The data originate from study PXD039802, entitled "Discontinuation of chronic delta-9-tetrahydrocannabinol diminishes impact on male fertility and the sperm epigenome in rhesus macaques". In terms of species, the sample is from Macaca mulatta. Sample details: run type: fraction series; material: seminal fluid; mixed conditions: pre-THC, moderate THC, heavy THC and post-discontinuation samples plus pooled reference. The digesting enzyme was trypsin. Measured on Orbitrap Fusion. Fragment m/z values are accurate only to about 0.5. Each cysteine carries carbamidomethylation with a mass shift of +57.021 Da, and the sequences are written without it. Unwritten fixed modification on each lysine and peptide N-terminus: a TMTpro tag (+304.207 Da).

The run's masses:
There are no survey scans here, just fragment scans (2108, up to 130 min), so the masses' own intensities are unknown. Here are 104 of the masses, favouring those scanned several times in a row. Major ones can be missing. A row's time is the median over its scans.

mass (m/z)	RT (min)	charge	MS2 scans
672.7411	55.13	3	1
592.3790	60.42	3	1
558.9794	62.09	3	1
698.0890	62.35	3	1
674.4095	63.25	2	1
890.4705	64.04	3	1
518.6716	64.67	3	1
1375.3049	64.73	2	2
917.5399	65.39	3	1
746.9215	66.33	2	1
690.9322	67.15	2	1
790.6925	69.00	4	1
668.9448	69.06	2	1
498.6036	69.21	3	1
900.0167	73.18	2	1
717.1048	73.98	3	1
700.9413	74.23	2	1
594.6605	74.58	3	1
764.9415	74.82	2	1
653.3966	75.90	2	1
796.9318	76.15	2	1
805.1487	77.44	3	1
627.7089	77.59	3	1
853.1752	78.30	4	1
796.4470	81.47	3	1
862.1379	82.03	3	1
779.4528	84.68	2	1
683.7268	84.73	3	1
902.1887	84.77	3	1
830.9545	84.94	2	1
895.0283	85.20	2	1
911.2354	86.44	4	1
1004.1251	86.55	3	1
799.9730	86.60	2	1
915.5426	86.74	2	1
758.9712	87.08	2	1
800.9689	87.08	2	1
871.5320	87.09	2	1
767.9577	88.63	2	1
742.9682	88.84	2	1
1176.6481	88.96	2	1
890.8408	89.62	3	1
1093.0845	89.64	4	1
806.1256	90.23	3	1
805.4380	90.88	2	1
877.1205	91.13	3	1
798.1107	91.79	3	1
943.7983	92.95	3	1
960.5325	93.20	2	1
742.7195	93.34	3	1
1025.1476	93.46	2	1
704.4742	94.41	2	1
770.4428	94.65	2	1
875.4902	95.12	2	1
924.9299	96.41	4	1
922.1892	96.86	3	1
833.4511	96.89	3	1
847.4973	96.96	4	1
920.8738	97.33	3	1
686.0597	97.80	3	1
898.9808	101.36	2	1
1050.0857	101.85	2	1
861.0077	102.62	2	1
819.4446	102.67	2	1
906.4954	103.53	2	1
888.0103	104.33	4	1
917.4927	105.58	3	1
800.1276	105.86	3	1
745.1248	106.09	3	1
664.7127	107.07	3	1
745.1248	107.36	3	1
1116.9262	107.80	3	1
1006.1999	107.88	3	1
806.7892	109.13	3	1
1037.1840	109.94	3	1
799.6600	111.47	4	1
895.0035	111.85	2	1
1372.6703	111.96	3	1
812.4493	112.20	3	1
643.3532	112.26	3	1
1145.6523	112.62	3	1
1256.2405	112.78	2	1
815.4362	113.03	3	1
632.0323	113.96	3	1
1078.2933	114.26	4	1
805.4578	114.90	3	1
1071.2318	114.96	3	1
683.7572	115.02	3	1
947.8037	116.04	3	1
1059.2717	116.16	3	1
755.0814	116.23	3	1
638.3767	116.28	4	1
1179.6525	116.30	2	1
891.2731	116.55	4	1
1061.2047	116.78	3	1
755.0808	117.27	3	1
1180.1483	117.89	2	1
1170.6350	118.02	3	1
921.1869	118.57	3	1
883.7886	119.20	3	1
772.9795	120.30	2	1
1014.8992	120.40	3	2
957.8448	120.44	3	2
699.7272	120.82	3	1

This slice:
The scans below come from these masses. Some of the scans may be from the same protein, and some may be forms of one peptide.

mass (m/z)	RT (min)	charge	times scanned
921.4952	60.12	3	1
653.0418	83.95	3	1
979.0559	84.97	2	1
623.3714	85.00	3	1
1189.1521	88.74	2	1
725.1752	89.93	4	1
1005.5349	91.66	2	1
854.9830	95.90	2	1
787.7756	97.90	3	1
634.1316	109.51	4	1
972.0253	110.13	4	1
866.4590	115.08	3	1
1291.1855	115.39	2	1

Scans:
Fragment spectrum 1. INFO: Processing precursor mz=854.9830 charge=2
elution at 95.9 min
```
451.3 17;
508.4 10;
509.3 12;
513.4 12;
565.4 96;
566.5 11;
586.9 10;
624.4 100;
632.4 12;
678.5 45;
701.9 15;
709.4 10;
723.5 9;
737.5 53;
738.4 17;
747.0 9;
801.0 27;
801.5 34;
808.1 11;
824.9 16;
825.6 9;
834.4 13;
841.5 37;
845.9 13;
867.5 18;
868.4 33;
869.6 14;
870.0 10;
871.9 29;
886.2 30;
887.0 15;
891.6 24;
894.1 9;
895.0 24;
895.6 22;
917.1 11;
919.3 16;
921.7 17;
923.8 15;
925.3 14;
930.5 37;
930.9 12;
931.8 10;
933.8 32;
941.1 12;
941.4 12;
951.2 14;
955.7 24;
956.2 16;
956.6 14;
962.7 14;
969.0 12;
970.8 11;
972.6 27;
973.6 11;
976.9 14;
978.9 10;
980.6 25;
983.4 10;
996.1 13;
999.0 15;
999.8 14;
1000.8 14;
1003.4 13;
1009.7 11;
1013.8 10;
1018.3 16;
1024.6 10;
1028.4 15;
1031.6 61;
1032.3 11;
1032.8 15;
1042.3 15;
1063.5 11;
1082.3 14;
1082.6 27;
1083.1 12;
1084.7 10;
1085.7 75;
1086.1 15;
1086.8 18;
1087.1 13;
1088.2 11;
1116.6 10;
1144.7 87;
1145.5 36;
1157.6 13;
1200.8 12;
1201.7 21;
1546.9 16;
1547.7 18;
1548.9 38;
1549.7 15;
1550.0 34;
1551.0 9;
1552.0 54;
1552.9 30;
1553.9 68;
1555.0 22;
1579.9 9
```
Sequence: GFDLMYIGGK (99%)
Protein: Nephronectin (NPNT, A0A1D5Q1N7)
Peaks accounted for:
y1	451.3
y2	508.4
b2	509.3
y3	565.4
y3+i	566.5
b3	624.4
y4	678.5
a4	709.4
b4	737.5
b4+i	738.4
y5	841.5
b5	868.4
b5+i	869.6
y6	972.6
y6+i	973.6
b6	1031.6
y7	1085.7
b7	1144.7
b7+i	1145.5
y8	1200.8
b8	1201.7

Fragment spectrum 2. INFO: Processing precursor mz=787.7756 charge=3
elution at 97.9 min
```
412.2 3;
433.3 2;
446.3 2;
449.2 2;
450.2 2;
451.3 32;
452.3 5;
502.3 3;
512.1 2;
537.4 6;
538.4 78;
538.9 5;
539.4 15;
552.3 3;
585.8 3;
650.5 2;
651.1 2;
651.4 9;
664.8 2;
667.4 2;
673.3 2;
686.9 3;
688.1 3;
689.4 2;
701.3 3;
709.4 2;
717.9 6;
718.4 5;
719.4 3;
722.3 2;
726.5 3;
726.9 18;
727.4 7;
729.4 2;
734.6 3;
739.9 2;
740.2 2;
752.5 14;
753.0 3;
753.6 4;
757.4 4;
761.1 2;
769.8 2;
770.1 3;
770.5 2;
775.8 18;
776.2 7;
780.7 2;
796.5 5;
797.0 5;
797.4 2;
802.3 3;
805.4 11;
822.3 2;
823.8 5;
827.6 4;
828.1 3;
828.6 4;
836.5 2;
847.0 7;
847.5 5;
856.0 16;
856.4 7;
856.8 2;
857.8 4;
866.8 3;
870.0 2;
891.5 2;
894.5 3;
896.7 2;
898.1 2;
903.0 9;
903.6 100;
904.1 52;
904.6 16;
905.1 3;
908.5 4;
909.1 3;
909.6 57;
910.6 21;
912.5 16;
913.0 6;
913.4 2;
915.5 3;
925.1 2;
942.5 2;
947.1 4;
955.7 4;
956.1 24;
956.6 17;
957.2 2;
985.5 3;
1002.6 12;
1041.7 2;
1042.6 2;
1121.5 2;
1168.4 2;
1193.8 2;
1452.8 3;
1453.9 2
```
Sequence: QIYTVPWQGTMTLSK (99%)
Protein: Cystatin-C (CST3, O19092)
Peaks accounted for:
b1	433.3
y1	451.3
y1+i	452.3
y2	538.4
y3	651.4
b9^2	689.4
y10^2	726.9
y4-18	734.6
y4	752.5
b11^2	805.4
b12^2	856.0
b5-18	891.5
b13-18^2	903.6
y13^2	908.5
b5	909.6
b5+i	910.6
b13^2	912.5
b14^2 or y14-18^2	956.1
y10	1452.8
y10+i	1453.9

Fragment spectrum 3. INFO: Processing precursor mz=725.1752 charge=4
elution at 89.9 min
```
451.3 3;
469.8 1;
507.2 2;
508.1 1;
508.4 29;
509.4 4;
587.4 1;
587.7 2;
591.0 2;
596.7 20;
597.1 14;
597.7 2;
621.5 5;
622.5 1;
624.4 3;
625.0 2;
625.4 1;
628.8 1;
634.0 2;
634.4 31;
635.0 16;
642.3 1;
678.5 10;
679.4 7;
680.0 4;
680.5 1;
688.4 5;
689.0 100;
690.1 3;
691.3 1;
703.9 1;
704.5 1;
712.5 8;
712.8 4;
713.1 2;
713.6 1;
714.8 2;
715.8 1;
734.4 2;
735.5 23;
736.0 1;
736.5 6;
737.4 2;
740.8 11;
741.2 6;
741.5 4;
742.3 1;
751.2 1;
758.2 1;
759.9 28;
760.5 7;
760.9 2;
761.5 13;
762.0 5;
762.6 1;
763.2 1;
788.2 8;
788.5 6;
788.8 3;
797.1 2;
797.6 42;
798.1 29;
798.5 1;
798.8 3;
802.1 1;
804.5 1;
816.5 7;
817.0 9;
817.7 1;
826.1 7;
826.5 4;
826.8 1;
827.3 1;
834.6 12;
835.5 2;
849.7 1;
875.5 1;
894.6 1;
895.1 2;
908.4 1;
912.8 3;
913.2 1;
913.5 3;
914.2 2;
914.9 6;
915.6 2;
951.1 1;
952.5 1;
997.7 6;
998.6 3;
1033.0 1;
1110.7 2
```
Sequence: AEWLAVKDEHLYVGGLGK (99%)
Protein: Soluble calcium-activated nucleotidase 1 (CANT1, A0A5F8ACC7)
Peaks accounted for:
y1	451.3
y2	508.4
y2+i	509.4
b10^3	596.7
y3	621.5
y3+i	622.5
y9^2	624.4
b11^3	634.4
y4	678.5
y10^2	689.0
y5	735.5
b14^3	740.8
b15^3	759.9
b8^2	761.5
b16^3	797.6
b9^2	826.1
y6	834.6
y6+i	835.5
y7	997.7
y7+i	998.6

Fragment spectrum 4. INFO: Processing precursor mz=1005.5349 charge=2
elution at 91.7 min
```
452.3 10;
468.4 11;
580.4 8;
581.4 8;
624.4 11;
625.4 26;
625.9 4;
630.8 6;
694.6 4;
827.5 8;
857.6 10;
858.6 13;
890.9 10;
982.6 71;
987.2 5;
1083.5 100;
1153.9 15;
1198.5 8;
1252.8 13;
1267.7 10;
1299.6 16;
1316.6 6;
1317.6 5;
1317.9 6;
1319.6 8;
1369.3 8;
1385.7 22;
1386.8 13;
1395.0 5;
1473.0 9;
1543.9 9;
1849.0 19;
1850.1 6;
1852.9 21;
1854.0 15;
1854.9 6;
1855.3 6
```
Sequence: YLLYYYSDSSK (99%)
Protein: Ig-like domain-containing protein (F7DFB4)
Peaks accounted for:
b1	468.4
b2	581.4
y3	625.4
b3	694.6
y5	827.5
b4	857.6
b7-18	1252.8
y8	1316.6
y8+i	1317.6
b8	1385.7
b8+i	1386.8

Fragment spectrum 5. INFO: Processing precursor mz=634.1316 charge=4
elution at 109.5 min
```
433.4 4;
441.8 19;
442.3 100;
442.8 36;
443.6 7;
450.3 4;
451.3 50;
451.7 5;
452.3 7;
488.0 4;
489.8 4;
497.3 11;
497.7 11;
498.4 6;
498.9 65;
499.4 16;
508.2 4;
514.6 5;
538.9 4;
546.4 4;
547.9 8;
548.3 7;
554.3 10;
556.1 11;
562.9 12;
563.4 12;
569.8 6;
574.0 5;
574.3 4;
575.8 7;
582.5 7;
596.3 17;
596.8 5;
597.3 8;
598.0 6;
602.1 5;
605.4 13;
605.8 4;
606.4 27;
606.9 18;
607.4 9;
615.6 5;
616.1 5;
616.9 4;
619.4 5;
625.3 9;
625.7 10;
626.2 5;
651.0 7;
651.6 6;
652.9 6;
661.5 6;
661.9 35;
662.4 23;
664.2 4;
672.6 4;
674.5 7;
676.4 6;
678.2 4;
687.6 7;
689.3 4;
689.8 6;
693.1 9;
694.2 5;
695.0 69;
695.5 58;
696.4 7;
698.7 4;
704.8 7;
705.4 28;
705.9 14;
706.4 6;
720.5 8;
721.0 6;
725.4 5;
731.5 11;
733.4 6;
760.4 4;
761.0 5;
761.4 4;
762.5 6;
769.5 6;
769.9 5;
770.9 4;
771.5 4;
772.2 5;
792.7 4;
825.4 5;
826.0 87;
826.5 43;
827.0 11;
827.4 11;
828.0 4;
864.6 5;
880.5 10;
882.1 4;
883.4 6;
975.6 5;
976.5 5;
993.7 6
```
Sequence: IGEEFLTDLSQLKK (99%)
Protein: Alpha-1,4 glucan phosphorylase (PYGB, F6RV29)
Peaks accounted for:
y2^2	442.3
y1	451.3
y3^2	498.9
y4^2	562.9
b8-18^2	596.3
b8^2	605.4
y5^2	606.4
b9^2	661.9
b10^2 or a4	705.4
b4	733.4
b12^2	826.0
b5	880.5

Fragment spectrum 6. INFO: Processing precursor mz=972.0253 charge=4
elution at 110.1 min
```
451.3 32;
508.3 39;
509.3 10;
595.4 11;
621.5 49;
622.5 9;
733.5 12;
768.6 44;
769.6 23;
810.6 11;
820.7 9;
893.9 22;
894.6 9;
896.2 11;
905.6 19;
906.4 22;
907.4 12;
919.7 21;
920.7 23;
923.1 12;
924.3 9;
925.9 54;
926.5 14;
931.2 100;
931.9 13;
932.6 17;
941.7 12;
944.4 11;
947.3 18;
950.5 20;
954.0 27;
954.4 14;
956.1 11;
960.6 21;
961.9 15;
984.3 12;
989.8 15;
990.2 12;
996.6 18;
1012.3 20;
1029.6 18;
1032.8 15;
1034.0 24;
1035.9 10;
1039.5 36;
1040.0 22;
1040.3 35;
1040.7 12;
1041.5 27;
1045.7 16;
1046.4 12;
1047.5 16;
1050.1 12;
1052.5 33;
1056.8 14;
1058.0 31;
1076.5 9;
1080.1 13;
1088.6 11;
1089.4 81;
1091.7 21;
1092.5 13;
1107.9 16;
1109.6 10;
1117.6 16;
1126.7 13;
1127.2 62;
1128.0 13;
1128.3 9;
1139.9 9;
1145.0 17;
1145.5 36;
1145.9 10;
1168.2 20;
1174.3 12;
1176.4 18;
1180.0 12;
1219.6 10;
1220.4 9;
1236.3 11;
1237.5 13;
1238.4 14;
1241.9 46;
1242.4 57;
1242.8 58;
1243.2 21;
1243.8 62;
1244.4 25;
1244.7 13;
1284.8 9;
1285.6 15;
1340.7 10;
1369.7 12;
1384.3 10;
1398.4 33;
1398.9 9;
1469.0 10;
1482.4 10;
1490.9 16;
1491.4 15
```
Sequence: SLVESVLSSPNKESNEEEQVWHFLGK (99%)
Protein: inorganic diphosphatase (PPA2, F6PMS8)
Peaks accounted for:
y1	451.3
y2	508.3
y2+i	509.3
y3	621.5
y3+i	622.5
b4	733.5
y4	768.6
y4+i	769.6
y5	905.6
b6	919.7
b12^2	925.9
y13^2	954.0
b13^2	990.2
b7	1032.8
y6	1091.7
y6+i	1092.5
b17^2	1219.6
b21^2	1490.9

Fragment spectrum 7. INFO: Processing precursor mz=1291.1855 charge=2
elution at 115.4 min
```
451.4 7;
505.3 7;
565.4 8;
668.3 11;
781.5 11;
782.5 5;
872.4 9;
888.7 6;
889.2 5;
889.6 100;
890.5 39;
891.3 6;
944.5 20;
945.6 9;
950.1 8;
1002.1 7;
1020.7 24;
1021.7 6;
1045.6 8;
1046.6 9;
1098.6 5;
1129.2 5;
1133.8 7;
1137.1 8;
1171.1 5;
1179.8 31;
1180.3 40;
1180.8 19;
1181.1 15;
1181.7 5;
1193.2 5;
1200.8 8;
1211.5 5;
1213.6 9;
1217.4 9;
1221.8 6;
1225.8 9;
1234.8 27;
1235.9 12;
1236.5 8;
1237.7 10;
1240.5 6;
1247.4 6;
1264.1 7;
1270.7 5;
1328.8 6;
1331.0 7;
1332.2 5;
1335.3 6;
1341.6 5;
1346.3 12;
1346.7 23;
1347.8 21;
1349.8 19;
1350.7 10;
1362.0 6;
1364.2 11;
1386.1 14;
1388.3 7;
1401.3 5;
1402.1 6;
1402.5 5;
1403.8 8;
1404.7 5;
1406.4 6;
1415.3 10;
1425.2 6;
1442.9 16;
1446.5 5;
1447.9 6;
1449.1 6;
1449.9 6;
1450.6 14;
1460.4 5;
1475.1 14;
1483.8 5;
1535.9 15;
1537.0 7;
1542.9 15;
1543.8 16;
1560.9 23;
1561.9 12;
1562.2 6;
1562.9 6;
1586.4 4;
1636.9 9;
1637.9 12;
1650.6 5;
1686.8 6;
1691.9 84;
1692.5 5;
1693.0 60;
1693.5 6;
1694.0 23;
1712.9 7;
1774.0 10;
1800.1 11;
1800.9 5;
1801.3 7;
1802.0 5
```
Sequence: AEYLYTWDTLMPNINK with an M+1 precursor (99%)
Protein: Ectonucleotide pyrophosphatase/phosphodiesterase family member 3 (ENPP3, F6TH66)
Peaks accounted for:
y1	451.4
b2	505.3
y2	565.4
b3	668.3
b4	781.5
b4+i	782.5
y5	889.6
y5+i	890.5
b5	944.5
b5+i	945.6
y6	1020.7
y6+i	1021.7
b6	1045.6
y7	1133.8
b7-18	1213.6
y8	1234.8
y8+i	1235.9
b8-18	1328.8
b8	1346.7
b8+i	1347.8
y9	1349.8
y9+i	1350.7
b9	1447.9
b9+i	1449.1
y10	1535.9
y10+i	1537.0
b10-18	1542.9
b10	1560.9
b10+i	1561.9
y11	1636.9
y11+i	1637.9
b11	1691.9
y12	1800.1
y12+i	1800.9

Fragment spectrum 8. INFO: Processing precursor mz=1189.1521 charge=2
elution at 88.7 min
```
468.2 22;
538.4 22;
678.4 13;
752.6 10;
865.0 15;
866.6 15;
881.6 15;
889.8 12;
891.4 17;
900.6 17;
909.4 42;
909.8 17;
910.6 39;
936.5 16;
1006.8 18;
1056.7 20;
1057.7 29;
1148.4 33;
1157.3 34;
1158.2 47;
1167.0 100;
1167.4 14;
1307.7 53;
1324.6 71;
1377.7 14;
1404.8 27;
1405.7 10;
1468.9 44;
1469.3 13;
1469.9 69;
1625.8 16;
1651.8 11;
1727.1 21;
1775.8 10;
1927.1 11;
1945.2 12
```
Against scan 2, the neutral mass is about 15.98 Da heavier. Shared peaks include scan 2's b5, y2 and y4. Moved by the same mass: that scan's y10 to 1468.9.
Sequence: QIYTVPWQGTM(ox)TLSK (99%)
Protein: Cystatin-C (CST3, O19092)
Peaks accounted for:
y2	538.4
y4	752.6
a5 or y5-18	881.6
b5-18	891.4
b5	909.4
b6	1006.8
y7	1057.7
b9	1377.7
y10	1468.9
b11	1625.8
y12-17	1651.8
b12	1727.1
b14	1927.1
y14	1945.2

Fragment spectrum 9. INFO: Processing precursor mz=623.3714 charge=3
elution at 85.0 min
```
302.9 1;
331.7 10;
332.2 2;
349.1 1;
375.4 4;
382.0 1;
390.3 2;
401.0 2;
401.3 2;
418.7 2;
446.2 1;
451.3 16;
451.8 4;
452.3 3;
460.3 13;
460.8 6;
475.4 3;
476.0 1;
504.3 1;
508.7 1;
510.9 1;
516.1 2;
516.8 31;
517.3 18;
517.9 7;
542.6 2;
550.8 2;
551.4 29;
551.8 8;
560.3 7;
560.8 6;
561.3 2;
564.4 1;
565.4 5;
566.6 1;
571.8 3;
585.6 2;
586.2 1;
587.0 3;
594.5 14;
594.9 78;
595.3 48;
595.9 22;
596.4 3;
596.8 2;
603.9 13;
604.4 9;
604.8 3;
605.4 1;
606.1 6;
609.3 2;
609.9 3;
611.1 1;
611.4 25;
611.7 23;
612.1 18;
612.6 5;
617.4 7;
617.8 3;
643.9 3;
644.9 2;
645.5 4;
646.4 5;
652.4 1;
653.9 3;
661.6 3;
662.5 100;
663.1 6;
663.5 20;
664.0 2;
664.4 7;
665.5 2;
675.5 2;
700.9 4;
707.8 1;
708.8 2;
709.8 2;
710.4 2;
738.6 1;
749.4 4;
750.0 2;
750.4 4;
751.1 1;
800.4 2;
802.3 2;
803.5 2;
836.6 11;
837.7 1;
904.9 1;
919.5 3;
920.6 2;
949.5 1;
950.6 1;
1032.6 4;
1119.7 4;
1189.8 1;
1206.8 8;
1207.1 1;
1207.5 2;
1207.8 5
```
Relative to scan 6, this peptide measures about 2016.98 Da lighter. Recurring here: that scan's b6, b7 and y1.
Sequence: SLVESVLSSPNK (99%)
Protein: inorganic diphosphatase (PPA2, F6PMS8)
Peaks accounted for:
y3^2	331.7
y1	451.3
b6^2	460.3
y6^2	475.4
b7^2	516.8
b8-18^2	551.4
y2	565.4
y2+i	566.6
b9-18^2	594.9
b9^2	603.9
b3	604.4
y3	662.5
y4	749.4
y5	836.6
y5+i	837.7
b6	919.5
b6+i	920.6
b7	1032.6
b8	1119.7
b9	1206.8

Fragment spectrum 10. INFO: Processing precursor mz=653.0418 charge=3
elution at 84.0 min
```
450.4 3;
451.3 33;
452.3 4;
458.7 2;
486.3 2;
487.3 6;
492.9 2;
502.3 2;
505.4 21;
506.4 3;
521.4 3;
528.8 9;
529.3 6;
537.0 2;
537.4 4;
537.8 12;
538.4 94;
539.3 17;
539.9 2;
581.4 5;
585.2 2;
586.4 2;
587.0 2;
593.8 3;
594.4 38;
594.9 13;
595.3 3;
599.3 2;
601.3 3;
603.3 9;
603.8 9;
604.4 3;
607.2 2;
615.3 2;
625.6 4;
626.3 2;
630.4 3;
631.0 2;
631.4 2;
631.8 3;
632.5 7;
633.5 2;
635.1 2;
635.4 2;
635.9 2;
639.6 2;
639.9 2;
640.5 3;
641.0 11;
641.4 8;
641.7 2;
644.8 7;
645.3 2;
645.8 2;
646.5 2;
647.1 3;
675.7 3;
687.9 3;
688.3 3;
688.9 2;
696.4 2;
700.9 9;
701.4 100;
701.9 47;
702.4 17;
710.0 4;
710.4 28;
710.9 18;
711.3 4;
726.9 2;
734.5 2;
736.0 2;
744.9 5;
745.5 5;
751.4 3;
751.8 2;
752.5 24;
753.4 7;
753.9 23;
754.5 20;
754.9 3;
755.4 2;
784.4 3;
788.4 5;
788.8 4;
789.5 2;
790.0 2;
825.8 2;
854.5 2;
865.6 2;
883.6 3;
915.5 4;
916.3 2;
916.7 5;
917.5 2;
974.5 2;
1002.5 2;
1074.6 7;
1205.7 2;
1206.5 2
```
Relative to scan 2, this peptide measures about 404.20 Da lighter. Recurring here: that scan's y1, y2, y4 and y10^2. Shifted by that mass, divided by the ion's charge: that scan's b5 to 505.4 (b2 here), b11^2 to 603.3 (b8^2 here), b13^2 to 710.4 (b10^2 here).
Sequence: TVPWQGTMTLSK (99%)
Protein: Cystatin-C (CST3, O19092)
Peaks accounted for:
y1	451.3
y1+i	452.3
b2	505.4
b2+i	506.4
b7-18^2	528.8
b7^2	537.8
y2	538.4
y2+i	539.3
b8-18^2	594.4
b8^2	603.3
b10-18^2	701.4
b10^2	710.4
y10^2	726.9
y4-18	734.5
y4	752.5
y4+i	753.4
b11^2	753.9
b4	788.4
y5	883.6
b7	1074.6

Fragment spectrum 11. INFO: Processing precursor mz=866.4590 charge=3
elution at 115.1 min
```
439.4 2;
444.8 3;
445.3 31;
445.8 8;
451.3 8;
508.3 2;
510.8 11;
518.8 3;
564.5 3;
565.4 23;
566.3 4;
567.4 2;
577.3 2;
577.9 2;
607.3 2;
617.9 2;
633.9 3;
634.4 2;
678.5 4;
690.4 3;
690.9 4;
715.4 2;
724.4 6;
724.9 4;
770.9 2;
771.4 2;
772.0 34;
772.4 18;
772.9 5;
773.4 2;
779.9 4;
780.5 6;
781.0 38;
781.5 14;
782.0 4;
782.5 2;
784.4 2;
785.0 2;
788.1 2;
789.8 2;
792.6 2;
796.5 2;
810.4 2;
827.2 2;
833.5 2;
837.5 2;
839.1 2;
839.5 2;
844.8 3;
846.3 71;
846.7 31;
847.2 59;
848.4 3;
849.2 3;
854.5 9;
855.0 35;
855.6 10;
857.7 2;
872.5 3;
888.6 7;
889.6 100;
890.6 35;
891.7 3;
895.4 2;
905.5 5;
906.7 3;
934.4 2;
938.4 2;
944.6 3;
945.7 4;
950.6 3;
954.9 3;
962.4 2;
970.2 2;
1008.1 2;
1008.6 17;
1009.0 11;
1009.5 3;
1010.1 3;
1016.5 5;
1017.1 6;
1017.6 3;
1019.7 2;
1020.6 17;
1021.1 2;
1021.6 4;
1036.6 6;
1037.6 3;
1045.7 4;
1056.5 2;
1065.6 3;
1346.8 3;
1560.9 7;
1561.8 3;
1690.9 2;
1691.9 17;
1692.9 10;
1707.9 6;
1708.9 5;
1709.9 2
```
Sequence: AEYLYTWDTLM(ox)PNINK with an M+1 precursor (99%)
Protein: Ectonucleotide pyrophosphatase/phosphodiesterase family member 3 (ENPP3, F6TH66)
Peaks accounted for:
y5^2	445.3
y1	451.3
y6^2	518.8
y2	565.4
y2+i	566.3
y3	678.5
b9-18^2	715.4
b9^2	724.4
b10-18^2	772.0
b10^2	781.0
b4	781.5
y4	792.6
b11^2	854.5
y5-17	872.5
y5	889.6
y5+i	890.6
b5	944.6
b14^2	1016.5
y6	1036.6
b6	1045.7
b8	1346.8
b10	1560.9
b10+i	1561.8
b11	1707.9
b11+i	1708.9

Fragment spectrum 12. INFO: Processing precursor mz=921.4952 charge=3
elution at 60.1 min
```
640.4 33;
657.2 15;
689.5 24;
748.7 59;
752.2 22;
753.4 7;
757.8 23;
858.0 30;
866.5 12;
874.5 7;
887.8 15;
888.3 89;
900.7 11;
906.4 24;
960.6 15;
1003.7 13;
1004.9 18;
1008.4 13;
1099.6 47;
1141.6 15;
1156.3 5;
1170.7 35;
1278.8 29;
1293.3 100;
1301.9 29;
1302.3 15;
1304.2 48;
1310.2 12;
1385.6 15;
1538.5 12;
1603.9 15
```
Sequence: FNWYVNGAEVHHAQTKPR (90%)
Protein: IGHG1*03 (IGHG1, A0AA48P936)
Peaks accounted for:
y9^2	689.5
b3	752.2
b13-18^2	906.4
y16^2	1099.6
y7	1141.6
y17^2	1156.3
y8	1278.8
b9	1385.6

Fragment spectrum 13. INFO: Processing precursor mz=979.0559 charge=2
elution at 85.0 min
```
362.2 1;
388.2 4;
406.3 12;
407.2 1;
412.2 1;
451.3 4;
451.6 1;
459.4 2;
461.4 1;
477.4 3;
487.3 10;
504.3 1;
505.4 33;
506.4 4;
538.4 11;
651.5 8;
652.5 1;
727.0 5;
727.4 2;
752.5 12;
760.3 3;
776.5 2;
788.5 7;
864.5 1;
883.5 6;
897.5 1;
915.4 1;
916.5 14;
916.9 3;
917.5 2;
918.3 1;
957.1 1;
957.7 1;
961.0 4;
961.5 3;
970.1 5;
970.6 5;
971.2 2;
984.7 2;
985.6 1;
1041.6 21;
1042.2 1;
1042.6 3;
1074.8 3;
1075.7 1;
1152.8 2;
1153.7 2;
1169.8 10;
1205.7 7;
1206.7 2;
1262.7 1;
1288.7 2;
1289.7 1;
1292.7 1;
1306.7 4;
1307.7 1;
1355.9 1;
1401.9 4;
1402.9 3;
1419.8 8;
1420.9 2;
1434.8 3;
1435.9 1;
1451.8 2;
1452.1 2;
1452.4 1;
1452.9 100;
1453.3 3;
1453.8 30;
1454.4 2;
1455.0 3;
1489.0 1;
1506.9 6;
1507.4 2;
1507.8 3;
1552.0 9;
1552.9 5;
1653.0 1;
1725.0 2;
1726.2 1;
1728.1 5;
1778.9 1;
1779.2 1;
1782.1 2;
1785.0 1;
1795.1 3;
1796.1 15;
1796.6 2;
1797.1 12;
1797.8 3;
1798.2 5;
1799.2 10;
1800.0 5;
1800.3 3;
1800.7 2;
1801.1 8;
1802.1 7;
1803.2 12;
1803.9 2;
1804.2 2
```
Same neutral mass as scan 10, at another charge. The peaks in common include that scan's b2, b4, b7, y1, y2, y4, y5 and y10^2.
Sequence: TVPWQGTMTLSK (99%)
Protein: Cystatin-C (CST3, O19092)
Peaks accounted for:
b1	406.3
b1+i	407.2
y1	451.3
a2	477.4
b2-18	487.3
b2	505.4
b2+i	506.4
y2	538.4
y3	651.5
y3+i	652.5
y10^2	727.0
y4	752.5
y11^2	776.5
b4	788.5
y5	883.5
b5	916.5
parent-18^2	970.1
y6	984.7
y6+i	985.6
y7	1041.6
b7	1074.8
b7+i	1075.7
y8	1169.8
b8	1205.7
b8+i	1206.7
b9-18	1288.7
b9	1306.7
b9+i	1307.7
b10-18	1401.9
b10	1419.8
b10+i	1420.9
y10-18	1434.8
y10	1452.9
b11	1506.9
y11	1552.0
y11+i	1552.9

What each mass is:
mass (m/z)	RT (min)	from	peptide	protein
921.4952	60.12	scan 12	FNWYVNGAEVHHAQTKPR	IGHG1
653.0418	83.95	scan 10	TVPWQGTMTLSK	CST3
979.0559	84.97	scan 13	TVPWQGTMTLSK	CST3
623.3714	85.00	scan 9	SLVESVLSSPNK	PPA2
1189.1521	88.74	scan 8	QIYTVPWQGTM(ox)TLSK	CST3
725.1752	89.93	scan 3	AEWLAVKDEHLYVGGLGK	CANT1
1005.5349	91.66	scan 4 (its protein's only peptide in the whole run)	YLLYYYSDSSK	Ig-like domain-containing protein (F7DFB4) (rests on one peptide)
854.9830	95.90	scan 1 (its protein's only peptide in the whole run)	GFDLMYIGGK	NPNT (rests on one peptide)
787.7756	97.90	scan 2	QIYTVPWQGTMTLSK	CST3
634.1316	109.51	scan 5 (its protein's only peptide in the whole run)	IGEEFLTDLSQLKK	PYGB (rests on one peptide)
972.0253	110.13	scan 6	SLVESVLSSPNKESNEEEQVWHFLGK	PPA2
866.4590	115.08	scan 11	AEYLYTWDTLM(ox)PNINK with an M+1 precursor	ENPP3
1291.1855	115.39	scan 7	AEYLYTWDTLMPNINK with an M+1 precursor	ENPP3

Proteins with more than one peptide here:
- Scans 2, 8, 10 and 13: 2 peptides of Cystatin-C (CST3, O19092). These scans cover residues 126-140 of its 146 residues.
- Scans 6 and 9: 2 peptides of inorganic diphosphatase (PPA2, F6PMS8). These scans cover residues 324-349 of its 349 residues.